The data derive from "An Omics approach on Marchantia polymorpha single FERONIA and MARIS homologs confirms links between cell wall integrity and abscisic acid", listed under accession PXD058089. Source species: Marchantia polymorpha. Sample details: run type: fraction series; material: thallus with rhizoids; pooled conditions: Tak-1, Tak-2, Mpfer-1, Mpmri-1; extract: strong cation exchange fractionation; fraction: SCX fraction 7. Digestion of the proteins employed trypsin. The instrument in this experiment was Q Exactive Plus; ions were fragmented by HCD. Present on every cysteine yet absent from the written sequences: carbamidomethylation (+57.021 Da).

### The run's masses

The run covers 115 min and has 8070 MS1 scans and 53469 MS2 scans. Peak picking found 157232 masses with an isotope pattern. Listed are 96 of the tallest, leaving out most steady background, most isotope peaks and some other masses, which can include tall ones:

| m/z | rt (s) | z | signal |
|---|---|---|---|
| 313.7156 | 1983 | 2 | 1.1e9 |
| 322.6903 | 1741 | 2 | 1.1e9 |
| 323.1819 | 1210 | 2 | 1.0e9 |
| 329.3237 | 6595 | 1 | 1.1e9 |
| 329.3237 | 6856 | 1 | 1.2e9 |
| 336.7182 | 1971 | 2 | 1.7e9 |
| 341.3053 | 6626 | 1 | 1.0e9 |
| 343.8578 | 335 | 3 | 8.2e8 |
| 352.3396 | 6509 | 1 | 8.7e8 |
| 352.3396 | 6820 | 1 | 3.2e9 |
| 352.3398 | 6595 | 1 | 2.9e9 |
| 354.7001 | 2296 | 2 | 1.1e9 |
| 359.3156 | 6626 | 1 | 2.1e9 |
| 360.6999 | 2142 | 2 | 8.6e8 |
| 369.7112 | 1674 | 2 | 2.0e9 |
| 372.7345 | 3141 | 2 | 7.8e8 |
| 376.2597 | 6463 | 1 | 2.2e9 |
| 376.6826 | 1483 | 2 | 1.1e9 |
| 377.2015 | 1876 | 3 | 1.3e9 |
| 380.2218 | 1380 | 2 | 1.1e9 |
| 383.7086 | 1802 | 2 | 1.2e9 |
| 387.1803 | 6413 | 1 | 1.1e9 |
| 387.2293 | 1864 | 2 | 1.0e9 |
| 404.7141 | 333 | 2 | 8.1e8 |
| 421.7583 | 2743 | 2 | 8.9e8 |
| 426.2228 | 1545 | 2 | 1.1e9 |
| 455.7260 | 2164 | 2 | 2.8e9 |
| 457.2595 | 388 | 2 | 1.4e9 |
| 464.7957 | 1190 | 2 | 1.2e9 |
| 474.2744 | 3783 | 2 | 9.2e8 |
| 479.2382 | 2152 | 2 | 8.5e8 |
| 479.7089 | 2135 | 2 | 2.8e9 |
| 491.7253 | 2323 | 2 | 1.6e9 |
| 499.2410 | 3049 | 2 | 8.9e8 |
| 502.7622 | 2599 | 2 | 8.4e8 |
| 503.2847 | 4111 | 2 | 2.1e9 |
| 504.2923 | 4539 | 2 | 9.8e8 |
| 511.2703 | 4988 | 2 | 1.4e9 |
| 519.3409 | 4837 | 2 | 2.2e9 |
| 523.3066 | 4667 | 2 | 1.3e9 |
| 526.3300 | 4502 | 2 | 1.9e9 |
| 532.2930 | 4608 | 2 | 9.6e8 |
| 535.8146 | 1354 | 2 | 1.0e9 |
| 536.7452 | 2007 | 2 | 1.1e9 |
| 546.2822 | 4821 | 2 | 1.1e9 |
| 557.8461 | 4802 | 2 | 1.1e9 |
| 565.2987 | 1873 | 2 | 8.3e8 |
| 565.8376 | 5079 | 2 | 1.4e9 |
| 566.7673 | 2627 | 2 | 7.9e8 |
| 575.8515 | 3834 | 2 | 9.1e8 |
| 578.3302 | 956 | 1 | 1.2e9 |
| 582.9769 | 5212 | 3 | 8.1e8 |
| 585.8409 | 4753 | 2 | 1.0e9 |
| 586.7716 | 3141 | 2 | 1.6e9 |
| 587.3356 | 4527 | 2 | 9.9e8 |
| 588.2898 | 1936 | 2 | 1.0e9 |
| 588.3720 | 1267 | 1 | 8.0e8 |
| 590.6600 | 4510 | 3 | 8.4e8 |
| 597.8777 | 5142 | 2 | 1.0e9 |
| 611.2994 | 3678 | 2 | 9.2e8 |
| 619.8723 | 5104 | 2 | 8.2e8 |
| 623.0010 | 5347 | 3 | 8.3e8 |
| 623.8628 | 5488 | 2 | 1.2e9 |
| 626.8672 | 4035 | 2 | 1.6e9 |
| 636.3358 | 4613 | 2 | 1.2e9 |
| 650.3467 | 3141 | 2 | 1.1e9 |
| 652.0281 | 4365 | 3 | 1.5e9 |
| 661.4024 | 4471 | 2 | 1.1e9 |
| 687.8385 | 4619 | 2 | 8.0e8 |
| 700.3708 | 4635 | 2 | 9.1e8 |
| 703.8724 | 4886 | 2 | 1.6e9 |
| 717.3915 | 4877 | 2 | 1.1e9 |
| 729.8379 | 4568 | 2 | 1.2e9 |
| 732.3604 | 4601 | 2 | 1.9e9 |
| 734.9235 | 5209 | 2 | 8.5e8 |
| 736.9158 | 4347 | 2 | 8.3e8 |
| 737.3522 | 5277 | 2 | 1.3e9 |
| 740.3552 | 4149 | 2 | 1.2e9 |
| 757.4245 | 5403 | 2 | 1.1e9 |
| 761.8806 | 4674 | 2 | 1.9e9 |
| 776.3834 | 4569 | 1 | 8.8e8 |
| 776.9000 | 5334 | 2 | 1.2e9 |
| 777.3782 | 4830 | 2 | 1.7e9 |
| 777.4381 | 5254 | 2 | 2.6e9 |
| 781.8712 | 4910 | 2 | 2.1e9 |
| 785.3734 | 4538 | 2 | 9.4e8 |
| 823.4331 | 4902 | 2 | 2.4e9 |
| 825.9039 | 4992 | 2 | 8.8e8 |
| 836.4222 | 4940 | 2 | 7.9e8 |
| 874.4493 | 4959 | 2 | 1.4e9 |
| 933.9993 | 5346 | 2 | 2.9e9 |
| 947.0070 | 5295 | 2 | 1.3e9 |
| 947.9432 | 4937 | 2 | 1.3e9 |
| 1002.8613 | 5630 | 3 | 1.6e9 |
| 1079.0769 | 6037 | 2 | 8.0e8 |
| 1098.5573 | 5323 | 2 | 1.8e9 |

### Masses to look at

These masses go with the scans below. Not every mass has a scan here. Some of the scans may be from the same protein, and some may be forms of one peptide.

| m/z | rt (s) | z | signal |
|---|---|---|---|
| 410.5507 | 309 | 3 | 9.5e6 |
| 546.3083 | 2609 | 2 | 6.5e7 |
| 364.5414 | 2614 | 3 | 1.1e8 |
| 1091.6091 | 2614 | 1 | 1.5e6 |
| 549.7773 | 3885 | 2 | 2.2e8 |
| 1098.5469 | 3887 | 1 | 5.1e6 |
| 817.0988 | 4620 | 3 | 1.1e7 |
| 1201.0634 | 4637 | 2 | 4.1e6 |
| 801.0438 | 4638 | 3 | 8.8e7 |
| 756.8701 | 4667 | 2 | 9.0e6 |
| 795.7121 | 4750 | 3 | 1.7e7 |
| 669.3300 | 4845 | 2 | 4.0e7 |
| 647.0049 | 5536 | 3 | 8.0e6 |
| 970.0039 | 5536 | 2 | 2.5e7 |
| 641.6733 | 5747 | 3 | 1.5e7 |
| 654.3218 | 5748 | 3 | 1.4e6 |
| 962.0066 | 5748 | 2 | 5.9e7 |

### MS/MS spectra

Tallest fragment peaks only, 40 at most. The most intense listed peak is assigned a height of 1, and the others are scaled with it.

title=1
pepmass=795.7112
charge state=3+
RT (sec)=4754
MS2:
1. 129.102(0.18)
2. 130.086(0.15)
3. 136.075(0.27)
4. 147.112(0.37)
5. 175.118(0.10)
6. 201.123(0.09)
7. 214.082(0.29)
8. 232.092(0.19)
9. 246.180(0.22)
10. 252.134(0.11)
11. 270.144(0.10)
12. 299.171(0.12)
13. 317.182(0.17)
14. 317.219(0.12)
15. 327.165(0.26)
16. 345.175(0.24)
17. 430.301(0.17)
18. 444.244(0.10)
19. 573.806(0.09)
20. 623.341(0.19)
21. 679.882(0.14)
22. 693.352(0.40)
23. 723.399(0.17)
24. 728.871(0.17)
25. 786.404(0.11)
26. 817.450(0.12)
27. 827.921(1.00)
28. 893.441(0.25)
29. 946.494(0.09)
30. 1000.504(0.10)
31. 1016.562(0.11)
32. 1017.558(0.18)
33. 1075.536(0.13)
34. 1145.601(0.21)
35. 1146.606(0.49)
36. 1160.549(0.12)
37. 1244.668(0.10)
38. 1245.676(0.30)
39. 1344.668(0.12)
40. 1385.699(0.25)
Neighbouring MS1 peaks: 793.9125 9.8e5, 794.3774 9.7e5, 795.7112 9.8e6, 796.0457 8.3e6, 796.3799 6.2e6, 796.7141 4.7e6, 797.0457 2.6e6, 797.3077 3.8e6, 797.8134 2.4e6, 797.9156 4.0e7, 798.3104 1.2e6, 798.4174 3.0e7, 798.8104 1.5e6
Assigned peaks:
* 175.118 = y1 +R
* 817.450 = y8
* 946.494 = y9 +E
* 1075.536 = y10 +E
* 1385.699 = y13 +PNV
* 693.352 = y13^2
* 728.871 = y14^2 +A
* 827.921 = y16^2 +PT
* 893.441 = y17^2 +M
* 252.134 = internal PTA-H2O
* 270.144 = internal PTA
* 136.075 = immonium Y
Best match: MGYTFMPTAPNVEEGAVEASKR (prob. 0.90)

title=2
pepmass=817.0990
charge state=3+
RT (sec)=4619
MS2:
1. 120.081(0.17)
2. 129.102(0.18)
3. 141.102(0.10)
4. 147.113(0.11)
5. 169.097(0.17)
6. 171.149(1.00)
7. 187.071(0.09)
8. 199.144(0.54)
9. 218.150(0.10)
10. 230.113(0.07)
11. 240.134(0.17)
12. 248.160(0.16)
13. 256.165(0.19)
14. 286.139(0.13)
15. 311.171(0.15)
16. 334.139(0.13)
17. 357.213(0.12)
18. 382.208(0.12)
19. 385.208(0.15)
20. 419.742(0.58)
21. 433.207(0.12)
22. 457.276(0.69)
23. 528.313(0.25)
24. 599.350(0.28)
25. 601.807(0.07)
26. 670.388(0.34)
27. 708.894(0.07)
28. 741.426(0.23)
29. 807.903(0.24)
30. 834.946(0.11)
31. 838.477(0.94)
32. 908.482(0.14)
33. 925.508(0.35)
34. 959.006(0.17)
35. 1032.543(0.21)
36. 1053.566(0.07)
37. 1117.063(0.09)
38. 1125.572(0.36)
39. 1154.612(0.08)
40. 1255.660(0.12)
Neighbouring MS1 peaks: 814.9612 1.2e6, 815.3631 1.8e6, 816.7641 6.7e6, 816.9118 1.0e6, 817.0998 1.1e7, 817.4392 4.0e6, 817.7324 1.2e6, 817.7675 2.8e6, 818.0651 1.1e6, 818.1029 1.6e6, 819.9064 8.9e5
Assigned peaks:
* 147.113 = y1 +K
* 218.150 = y2 +A
* 457.276 = y5 +PAA
* 528.313 = y6 +A
* 599.350 = y7 +A
* 670.388 = y8 +A
* 741.426 = y9 +A
* 838.477 = y10 +P
* 419.742 = y10^2
* 925.508 = y11 +S
* 1053.566 = y12 +Q
* 1154.612 = y13 +T
* 1255.660 = y14 +T
* 834.946 = y18^2
* 908.482 = y19^2 +F
* 959.006 = y20^2 +T
* 1032.543 = y21^2 +F
* 1125.572 = y23^2 +GE
* 199.144 = b2 +VV
* 256.165 = b3 +G
* 385.208 = b4 +E
* 129.102 = y1-H2O
* 1117.063 = y23-NH3^2
* 171.149 = a2
* 357.213 = a4
* 141.102 = internal PA-CO
* 169.097 = internal PA
* 187.071 = internal GE
* 230.113 = internal TQ
* 240.134 = internal PAA
* 286.139 = internal VGE
* 311.171 = internal PAAA
* 334.139 = internal GEF
* 382.208 = internal PAAAA
* 433.207 = internal VGEF
* 120.081 = immonium F
Best match: VVGEFTFGDKLTTQSPAAAAPAAAK isolated at M+1 (prob. 0.99)

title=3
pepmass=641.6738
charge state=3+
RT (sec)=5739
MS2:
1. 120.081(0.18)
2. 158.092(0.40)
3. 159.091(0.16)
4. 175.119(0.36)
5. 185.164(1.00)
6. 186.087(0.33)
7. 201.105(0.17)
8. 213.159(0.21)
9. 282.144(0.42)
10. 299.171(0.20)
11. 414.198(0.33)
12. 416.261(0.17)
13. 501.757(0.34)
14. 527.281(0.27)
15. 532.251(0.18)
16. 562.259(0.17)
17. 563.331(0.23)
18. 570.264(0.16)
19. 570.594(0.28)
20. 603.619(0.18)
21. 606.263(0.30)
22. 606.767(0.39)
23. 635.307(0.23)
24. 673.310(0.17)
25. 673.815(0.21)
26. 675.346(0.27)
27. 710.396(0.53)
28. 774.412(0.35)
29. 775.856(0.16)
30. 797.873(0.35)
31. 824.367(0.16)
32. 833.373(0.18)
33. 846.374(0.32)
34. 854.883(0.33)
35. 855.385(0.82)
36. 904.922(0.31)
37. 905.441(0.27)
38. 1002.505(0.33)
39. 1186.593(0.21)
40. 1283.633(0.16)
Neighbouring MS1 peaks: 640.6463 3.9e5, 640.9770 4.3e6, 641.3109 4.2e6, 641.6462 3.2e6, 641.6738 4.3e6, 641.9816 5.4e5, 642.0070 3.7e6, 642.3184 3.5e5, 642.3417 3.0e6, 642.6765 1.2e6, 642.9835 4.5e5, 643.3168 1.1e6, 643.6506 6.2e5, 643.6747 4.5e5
Assigned peaks:
* 562.259 = y4
* 675.346 = y5 +L
* 774.412 = y6 +V
* 1002.505 = y8 +PM
* 501.757 = y8^2
* 1186.593 = y10 +PS
* 1283.633 = y11 +P
* 186.087 = b2 +NA
* 299.171 = b3 +L
* 414.198 = b4 +D
* 527.281 = b5 +L
* 282.144 = b3-NH3
* 158.092 = a2
* 159.091 = immonium W
Best match: NALDLLPPSPMVLDNWK (prob. 0.99)

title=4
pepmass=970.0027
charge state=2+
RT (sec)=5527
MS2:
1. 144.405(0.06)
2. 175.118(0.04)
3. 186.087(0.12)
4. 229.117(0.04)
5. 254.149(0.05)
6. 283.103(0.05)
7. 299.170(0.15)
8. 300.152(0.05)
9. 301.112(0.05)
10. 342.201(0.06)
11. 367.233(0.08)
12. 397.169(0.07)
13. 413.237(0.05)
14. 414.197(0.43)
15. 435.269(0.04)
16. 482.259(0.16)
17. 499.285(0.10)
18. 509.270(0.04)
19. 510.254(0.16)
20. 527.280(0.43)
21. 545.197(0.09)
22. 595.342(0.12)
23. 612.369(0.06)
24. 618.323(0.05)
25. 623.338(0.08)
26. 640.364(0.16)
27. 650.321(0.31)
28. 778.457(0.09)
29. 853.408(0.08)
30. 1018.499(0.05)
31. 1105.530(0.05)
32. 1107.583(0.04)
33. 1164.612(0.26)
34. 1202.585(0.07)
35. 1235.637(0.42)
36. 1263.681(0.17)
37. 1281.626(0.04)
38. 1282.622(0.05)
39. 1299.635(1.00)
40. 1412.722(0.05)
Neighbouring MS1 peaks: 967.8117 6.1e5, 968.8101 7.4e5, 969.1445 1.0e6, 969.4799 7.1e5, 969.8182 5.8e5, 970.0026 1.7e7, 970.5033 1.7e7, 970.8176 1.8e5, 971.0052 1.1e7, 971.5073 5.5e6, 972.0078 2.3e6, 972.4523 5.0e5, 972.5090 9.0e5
Compared with scan 3, the neutral mass is about 15.99 Da heavier. Recurring here: scan 3's b2, b3, b4 and b5. Shifted by that mass: scan 3's y8 to 1018.499, y10 to 1202.585, y11 to 1299.635.
Assigned peaks:
* 1018.499 = y8
* 1105.530 = y9 +S
* 1202.585 = y10 +P
* 1299.635 = y11 +P
* 650.321 = y11^2
* 1412.722 = y12 +L
* 186.087 = b2 +NA
* 299.170 = b3 +L
* 414.197 = b4 +D
* 527.280 = b5 +L
* 640.364 = b6 +L
* 1235.637 = y11-CH4SO
* 1281.626 = y11-H2O
* 618.323 = y11-CH4SO^2
* 397.169 = b4-NH3
* 509.270 = b5-H2O
* 510.254 = b5-NH3
* 623.338 = b6-NH3
* 499.285 = a5
* 612.369 = a6
* 229.117 = internal LD
* 300.152 = internal ALD
* 342.201 = internal LDL
* 413.237 = internal ALDL
* 1282.622 = y11-H2O isotope
Best match: NALDLLPPSPM[Oxidation]VLDNWK (prob. 0.99)

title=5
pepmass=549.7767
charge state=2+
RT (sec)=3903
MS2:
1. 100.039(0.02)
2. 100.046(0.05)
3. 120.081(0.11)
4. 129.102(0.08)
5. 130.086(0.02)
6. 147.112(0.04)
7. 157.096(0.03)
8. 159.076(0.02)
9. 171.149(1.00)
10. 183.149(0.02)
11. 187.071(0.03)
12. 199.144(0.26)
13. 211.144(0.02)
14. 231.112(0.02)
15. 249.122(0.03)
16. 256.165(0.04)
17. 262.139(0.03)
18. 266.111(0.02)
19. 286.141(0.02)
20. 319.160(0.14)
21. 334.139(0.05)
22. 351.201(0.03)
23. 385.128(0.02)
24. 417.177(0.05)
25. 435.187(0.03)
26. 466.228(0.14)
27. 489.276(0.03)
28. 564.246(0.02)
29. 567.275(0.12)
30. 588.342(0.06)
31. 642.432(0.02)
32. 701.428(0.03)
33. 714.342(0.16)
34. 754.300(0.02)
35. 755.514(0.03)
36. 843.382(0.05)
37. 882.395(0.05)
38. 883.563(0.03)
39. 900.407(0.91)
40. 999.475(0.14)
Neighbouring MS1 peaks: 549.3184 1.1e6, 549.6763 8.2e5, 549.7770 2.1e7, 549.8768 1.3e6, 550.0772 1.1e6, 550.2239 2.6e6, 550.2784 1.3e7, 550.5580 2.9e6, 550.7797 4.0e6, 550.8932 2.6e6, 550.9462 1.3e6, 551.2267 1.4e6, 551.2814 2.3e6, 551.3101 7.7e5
Assigned peaks:
* 147.112 = y1 +K
* 262.139 = y2 +D
* 319.160 = y3 +G
* 466.228 = y4 +F
* 567.275 = y5 +T
* 714.342 = y6 +F
* 843.382 = y7 +E
* 900.407 = y8 +G
* 999.475 = y9 +V
* 199.144 = b2 +VV
* 256.165 = b3 +G
* 129.102 = y1-H2O
* 130.086 = y1-NH3
* 882.395 = y8-H2O
* 171.149 = a2
* 157.096 = internal VG
* 159.076 = internal GE-CO
* 187.071 = internal GE
* 231.112 = internal FT-H2O
* 249.122 = internal FT
* 286.141 = internal VGE
* 334.139 = internal GEF
* 435.187 = internal GEFT
* 120.081 = immonium F
Best match: VVGEFTFGDK (prob. 0.99)

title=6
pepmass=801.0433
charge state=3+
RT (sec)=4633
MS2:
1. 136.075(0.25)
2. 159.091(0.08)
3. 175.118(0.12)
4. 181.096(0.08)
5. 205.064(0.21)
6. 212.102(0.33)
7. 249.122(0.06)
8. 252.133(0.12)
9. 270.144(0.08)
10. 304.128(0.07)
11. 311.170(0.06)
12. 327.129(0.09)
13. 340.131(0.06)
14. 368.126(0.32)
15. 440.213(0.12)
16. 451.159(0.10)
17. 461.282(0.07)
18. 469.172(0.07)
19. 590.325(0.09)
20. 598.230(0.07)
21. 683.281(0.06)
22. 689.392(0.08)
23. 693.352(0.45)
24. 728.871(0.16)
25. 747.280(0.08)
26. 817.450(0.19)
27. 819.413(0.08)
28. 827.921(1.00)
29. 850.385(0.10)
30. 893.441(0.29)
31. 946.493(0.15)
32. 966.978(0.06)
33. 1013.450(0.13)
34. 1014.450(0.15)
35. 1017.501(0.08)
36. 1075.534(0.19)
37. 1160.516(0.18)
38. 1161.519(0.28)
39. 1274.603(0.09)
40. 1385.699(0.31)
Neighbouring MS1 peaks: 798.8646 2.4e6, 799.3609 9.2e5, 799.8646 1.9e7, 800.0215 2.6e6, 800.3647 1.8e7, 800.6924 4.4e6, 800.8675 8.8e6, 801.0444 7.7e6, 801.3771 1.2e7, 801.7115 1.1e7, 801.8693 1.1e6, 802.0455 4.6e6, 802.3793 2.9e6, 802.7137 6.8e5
Compared with scan 1, the neutral mass is about 16.00 Da heavier. Recurring here: that scan's y8, y9, y10, y13, y13^2, y14^2, y16^2 and y17^2.
Assigned peaks:
* 175.118 = y1 +R
* 461.282 = y4 +ASK
* 590.325 = y5 +E
* 689.392 = y6 +V
* 817.450 = y8 +GA
* 946.493 = y9 +E
* 1075.534 = y10 +E
* 1385.699 = y13 +PNV
* 693.352 = y13^2
* 728.871 = y14^2 +A
* 827.921 = y16^2 +PT
* 893.441 = y17^2 +M
* 966.978 = y18^2 +F
* 1017.501 = y19^2 +T
* 205.064 = b2 +M[Oxidation]G
* 368.126 = b3 +Y
* 469.172 = b4 +T
* 747.280 = b6 +FM
* 819.413 = y16-NH3^2
* 304.128 = b3-CH4SO
* 451.159 = b4-H2O
* 598.230 = b5-H2O
* 683.281 = b6-CH4SO
* 340.131 = a3
* 212.102 = internal PN
* 249.122 = internal TF
* 252.133 = internal PTA-H2O
* 270.144 = internal PTA
* 311.170 = internal PNV
* 440.213 = internal PNVE
* 136.075 = immonium Y
Best match: M[Oxidation]GYTFMPTAPNVEEGAVEASKR (prob. 0.99)

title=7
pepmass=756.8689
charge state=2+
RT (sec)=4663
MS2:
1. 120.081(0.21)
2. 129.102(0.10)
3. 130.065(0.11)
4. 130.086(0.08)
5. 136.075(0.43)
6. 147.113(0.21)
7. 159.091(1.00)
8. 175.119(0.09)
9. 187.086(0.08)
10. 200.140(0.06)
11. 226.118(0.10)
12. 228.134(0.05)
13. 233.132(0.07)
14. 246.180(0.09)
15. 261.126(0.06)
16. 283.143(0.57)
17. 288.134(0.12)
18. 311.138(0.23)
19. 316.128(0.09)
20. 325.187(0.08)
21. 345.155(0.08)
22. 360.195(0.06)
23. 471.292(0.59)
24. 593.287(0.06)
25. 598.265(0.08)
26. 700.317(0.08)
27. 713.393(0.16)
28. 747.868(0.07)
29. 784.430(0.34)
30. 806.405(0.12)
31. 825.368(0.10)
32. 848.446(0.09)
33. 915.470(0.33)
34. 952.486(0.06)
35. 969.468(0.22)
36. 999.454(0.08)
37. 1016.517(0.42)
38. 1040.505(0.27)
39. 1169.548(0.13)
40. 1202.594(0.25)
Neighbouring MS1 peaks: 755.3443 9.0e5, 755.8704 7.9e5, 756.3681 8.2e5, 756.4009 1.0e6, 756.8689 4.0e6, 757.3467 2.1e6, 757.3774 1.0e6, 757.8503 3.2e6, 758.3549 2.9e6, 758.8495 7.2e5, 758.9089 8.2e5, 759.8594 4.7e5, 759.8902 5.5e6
Assigned peaks:
* 147.113 = y1 +K
* 246.180 = y2 +V
* 471.292 = y4 +PQ
* 713.393 = y6 +NQ
* 784.430 = y7 +A
* 915.470 = y8 +M
* 1016.517 = y9 +T
* 1202.594 = y10 +W
* 311.138 = b2 +YF
* 598.265 = b4 +WT
* 129.102 = y1-H2O
* 130.086 = y1-NH3
* 593.287 = y10-NH3^2
* 283.143 = a2
* 747.868 = parent-H2O^2
* 200.140 = internal QV-CO
* 226.118 = internal QP
* 228.134 = internal QV
* 288.134 = internal WT
* 325.187 = internal PQV
* 120.081 = immonium F
* 136.075 = immonium Y
* 159.091 = immonium W
Best match: YFWTMANQPQVK (prob. 0.99)
Likely interfering peptide: SAWEAYDATCLVK (2+), giving b3 345.155, y7 806.405, y8 969.468, y9 1040.505, y10 1169.548

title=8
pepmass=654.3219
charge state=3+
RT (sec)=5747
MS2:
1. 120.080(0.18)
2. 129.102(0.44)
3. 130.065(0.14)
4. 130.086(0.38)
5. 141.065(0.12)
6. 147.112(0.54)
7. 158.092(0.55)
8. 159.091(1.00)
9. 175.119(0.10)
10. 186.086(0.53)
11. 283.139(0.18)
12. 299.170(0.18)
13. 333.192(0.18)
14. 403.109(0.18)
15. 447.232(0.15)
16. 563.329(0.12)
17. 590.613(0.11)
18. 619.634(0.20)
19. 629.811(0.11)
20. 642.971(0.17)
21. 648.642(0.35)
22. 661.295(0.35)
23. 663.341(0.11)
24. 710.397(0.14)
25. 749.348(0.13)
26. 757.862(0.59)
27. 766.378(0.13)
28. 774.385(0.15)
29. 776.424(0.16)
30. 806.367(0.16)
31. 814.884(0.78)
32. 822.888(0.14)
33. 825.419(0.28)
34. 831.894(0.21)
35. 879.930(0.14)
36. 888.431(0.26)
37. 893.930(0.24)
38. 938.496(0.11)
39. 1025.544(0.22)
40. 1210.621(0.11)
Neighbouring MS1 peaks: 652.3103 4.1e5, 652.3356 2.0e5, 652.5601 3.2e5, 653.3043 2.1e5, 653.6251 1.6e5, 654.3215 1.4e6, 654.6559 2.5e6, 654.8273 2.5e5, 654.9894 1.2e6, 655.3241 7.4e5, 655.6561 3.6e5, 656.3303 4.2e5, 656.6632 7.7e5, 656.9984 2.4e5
Assigned peaks:
* 147.112 = y1 +K
* 333.192 = y2 +W
* 447.232 = y3 +N
* 661.295 = y11^2
* 774.385 = y13^2 +LL
* 831.894 = y14^2 +D
* 888.431 = y15^2 +L
* 186.086 = b2 +NA
* 299.170 = b3 +L
* 129.102 = y1-H2O
* 130.086 = y1-NH3
* 822.888 = y14-H2O^2
* 879.930 = y15-NH3^2
* 158.092 = a2
* 648.642 = parent-NH3^3
* 159.091 = immonium W
Best match: NALDLLPPSPMVLDNWK with a calcium ion in place of two protons (+37.947 Da); the site is not settled (prob. 0.40)

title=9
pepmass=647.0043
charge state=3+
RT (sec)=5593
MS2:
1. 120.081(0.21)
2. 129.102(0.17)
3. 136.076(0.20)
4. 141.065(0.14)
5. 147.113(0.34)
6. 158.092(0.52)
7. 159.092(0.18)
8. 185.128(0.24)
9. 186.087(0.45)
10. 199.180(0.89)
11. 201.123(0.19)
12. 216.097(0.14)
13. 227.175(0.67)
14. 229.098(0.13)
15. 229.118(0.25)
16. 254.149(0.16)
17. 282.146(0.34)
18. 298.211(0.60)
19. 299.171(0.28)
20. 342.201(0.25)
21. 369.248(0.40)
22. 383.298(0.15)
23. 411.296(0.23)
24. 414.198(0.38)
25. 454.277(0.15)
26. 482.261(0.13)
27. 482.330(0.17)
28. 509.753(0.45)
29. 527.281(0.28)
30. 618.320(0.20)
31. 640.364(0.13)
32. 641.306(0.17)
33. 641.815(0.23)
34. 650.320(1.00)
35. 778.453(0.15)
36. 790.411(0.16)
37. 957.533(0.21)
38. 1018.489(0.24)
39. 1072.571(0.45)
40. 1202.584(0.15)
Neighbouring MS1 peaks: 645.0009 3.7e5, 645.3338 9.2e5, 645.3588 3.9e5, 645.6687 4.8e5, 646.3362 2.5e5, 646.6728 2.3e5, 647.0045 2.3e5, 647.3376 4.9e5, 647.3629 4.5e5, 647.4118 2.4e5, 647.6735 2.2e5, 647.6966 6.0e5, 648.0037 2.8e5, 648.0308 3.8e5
The same neutral mass as scan 4, in a different charge state. Recurring here: that scan's b2, b3, b4, b5, b6, y10 and y11^2.
Assigned peaks:
* 147.113 = y1 +K
* 509.753 = y8^2
* 1202.584 = y10 +PS
* 650.320 = y11^2 +P
* 186.087 = b2 +NA
* 299.171 = b3 +L
* 414.198 = b4 +D
* 527.281 = b5 +L
* 640.364 = b6 +L
* 129.102 = y1-H2O
* 618.320 = y11-CH4SO^2
* 641.815 = y11-NH3^2
* 282.146 = b3-NH3
* 158.092 = a2
* 185.128 = internal AL
* 199.180 = internal LL-CO
* 201.123 = internal LD-CO
* 227.175 = internal LL
* 229.118 = internal LD
* 342.201 = internal LDL
* 159.092 = immonium W
Best match: NALDLLPPSPM[Oxidation]VLDNWK (prob. 0.98)

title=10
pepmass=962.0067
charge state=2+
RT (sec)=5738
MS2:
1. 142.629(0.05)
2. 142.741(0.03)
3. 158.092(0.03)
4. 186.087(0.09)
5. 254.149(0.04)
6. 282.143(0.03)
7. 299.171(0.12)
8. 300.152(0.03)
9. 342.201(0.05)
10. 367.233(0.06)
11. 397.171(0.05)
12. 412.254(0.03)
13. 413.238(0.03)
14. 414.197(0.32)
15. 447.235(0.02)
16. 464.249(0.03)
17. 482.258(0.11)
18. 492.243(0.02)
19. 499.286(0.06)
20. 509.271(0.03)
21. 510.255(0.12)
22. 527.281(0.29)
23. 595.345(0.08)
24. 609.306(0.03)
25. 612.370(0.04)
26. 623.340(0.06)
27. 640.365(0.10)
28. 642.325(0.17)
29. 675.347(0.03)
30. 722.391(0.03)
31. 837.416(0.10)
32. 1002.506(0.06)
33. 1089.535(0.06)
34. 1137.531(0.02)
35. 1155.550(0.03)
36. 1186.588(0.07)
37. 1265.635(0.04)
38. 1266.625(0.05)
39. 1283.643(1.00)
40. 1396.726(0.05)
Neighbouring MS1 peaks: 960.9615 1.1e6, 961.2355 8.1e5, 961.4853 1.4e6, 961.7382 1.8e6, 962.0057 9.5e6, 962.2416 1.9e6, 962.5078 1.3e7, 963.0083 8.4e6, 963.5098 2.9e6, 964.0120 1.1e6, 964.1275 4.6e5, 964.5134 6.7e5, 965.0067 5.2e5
The same neutral mass as scan 3, at another charge and at about the same time. Recurring here: scan 3's b2, b3, b4, b5, y5, y8, y10 and y11.
Assigned peaks:
* 447.235 = y3 +NWK
* 675.347 = y5 +LD
* 1002.506 = y8 +PMV
* 1089.535 = y9 +S
* 1186.588 = y10 +P
* 1283.643 = y11 +P
* 642.325 = y11^2
* 1396.726 = y12 +L
* 186.087 = b2 +NA
* 299.171 = b3 +L
* 414.197 = b4 +D
* 527.281 = b5 +L
* 640.365 = b6 +L
* 1265.635 = y11-H2O
* 1266.625 = y11-NH3
* 282.143 = b3-NH3
* 397.171 = b4-NH3
* 509.271 = b5-H2O
* 510.255 = b5-NH3
* 623.340 = b6-NH3
* 158.092 = a2
* 499.286 = a5
* 612.370 = a6
* 342.201 = internal LDL
* 413.238 = internal ALDL
* 609.306 = internal PPSPMV
Best match: NALDLLPPSPMVLDNWK (prob. 0.99)

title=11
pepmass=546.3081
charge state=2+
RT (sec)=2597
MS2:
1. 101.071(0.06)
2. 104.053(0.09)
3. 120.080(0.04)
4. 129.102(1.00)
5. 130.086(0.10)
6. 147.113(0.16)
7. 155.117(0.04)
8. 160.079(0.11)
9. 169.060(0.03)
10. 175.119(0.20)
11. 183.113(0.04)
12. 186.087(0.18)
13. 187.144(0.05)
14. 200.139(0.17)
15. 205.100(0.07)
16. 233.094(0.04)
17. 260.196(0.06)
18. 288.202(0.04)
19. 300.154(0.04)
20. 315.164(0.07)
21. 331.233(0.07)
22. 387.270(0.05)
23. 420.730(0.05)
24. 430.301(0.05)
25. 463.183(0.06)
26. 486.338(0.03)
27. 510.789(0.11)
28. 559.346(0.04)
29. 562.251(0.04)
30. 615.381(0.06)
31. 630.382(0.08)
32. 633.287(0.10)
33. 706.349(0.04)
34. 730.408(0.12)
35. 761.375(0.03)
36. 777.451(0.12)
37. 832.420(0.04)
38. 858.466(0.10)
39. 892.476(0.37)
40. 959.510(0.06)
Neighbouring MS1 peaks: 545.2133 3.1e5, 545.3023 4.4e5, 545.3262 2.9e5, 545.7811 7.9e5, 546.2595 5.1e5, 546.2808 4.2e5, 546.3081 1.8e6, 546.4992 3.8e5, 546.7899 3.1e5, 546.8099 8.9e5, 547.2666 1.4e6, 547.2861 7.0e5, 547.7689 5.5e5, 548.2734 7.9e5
Assigned peaks:
* 147.113 = y1 +K
* 260.196 = y2 +I
* 331.233 = y3 +A
* 430.301 = y4 +V
* 559.346 = y5 +E
* 630.382 = y6 +A
* 777.451 = y7 +F
* 892.476 = y8 +D
* 510.789 = y9^2 +K
* 200.139 = b2 +AK
* 315.164 = b3 +D
* 761.375 = b7
* 832.420 = b8 +A
* 129.102 = y1-H2O
* 130.086 = y1-NH3
* 183.113 = b2-NH3
* 300.154 = internal AEV
* 463.183 = internal DFAE
* 120.080 = immonium F
Best match: AKDFAEVAIK (prob. 0.99)

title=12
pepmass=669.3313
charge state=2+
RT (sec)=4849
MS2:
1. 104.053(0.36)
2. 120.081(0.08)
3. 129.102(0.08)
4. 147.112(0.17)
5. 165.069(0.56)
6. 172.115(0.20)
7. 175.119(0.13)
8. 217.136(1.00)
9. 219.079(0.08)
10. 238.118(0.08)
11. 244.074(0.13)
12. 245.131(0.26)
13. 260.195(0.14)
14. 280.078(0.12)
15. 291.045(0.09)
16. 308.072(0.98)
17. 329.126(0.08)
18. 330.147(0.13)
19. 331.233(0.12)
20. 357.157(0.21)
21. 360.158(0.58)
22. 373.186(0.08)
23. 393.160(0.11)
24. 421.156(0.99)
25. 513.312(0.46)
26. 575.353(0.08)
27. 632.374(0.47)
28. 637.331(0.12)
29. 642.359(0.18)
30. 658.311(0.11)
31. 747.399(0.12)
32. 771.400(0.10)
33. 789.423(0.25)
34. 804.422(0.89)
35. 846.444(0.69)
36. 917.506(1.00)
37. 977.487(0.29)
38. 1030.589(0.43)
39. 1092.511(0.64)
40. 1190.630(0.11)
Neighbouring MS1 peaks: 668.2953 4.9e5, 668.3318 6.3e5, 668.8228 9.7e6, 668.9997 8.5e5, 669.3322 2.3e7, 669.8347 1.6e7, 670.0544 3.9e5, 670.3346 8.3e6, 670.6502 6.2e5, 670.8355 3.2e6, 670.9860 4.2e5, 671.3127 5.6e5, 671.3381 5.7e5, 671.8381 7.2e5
Assigned peaks:
* 147.112 = y1 +K
* 260.195 = y2 +I
* 331.233 = y3 +A
* 575.353 = y5 +PF
* 632.374 = y6 +G
* 747.399 = y7 +D
* 804.422 = y8 +G
* 917.506 = y9 +L
* 1030.589 = y10 +I
* 1190.630 = y11 +C
* 308.072 = b2 +M[Oxidation]C
* 421.156 = b3 +I
* 129.102 = y1-H2O
* 244.074 = b2-CH4SO
* 357.157 = b3-CH4SO
* 280.078 = a2
* 393.160 = a3
* 637.331 = parent-CH4SO^2
* 373.186 = internal GPFA
* 104.053 = immonium M
* 120.081 = immonium F
Best match: M[Oxidation]CILGDGPFAIK (prob. 0.99)

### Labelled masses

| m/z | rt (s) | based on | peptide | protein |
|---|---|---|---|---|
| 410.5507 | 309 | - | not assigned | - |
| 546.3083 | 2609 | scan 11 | AKDFAEVAIK | Uncharacterized protein (A0AAF6BVZ3) |
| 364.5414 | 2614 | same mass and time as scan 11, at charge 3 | AKDFAEVAIK | Uncharacterized protein (A0AAF6BVZ3) |
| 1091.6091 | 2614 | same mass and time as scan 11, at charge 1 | AKDFAEVAIK | Uncharacterized protein (A0AAF6BVZ3) |
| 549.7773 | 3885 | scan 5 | VVGEFTFGDK | Uncharacterized protein (A0AAF6BVZ3) |
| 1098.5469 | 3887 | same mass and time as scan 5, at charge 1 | VVGEFTFGDK | Uncharacterized protein (A0AAF6BVZ3) |
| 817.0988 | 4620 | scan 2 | VVGEFTFGDKLTTQSPAAAAPAAAK isolated at M+1 | Uncharacterized protein (A0AAF6BVZ3) |
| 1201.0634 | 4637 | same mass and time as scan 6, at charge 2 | M[Oxidation]GYTFMPTAPNVEEGAVEASKR | Uncharacterized protein (A0AAF6BVZ3) |
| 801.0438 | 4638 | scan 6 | M[Oxidation]GYTFMPTAPNVEEGAVEASKR | Uncharacterized protein (A0AAF6BVZ3) |
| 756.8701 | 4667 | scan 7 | YFWTMANQPQVK | Uncharacterized protein (A0AAF6BVZ3) |
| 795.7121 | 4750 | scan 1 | MGYTFMPTAPNVEEGAVEASKR | Uncharacterized protein (A0AAF6BVZ3) |
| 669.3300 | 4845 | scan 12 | M[Oxidation]CILGDGPFAIK | Uncharacterized protein (A0AAF6BVZ3) |
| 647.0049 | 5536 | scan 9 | NALDLLPPSPM[Oxidation]VLDNWK | Uncharacterized protein (A0AAF6BVZ3) |
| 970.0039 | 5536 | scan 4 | NALDLLPPSPM[Oxidation]VLDNWK | Uncharacterized protein (A0AAF6BVZ3) |
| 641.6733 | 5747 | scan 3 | NALDLLPPSPMVLDNWK | Uncharacterized protein (A0AAF6BVZ3) |
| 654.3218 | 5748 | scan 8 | NALDLLPPSPMVLDNWK with a calcium ion in place of two protons (+37.947 Da); the site is not settled (only a guess) | Uncharacterized protein (A0AAF6BVZ3), if the peptide is right |
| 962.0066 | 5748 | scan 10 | NALDLLPPSPMVLDNWK | Uncharacterized protein (A0AAF6BVZ3) |

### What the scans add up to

- Scans 1, 2, 3, 4, 5, 6, 7, 9, 10, 11 and 12: 7 peptides of Uncharacterized protein (Mp_7g04100, A0AAF6BVZ3). These scans cover residues 114-135, 188-199, 201-225, 265-281, 289-298 and 350-361 of its 423 residues. Scan 8 may belong here too.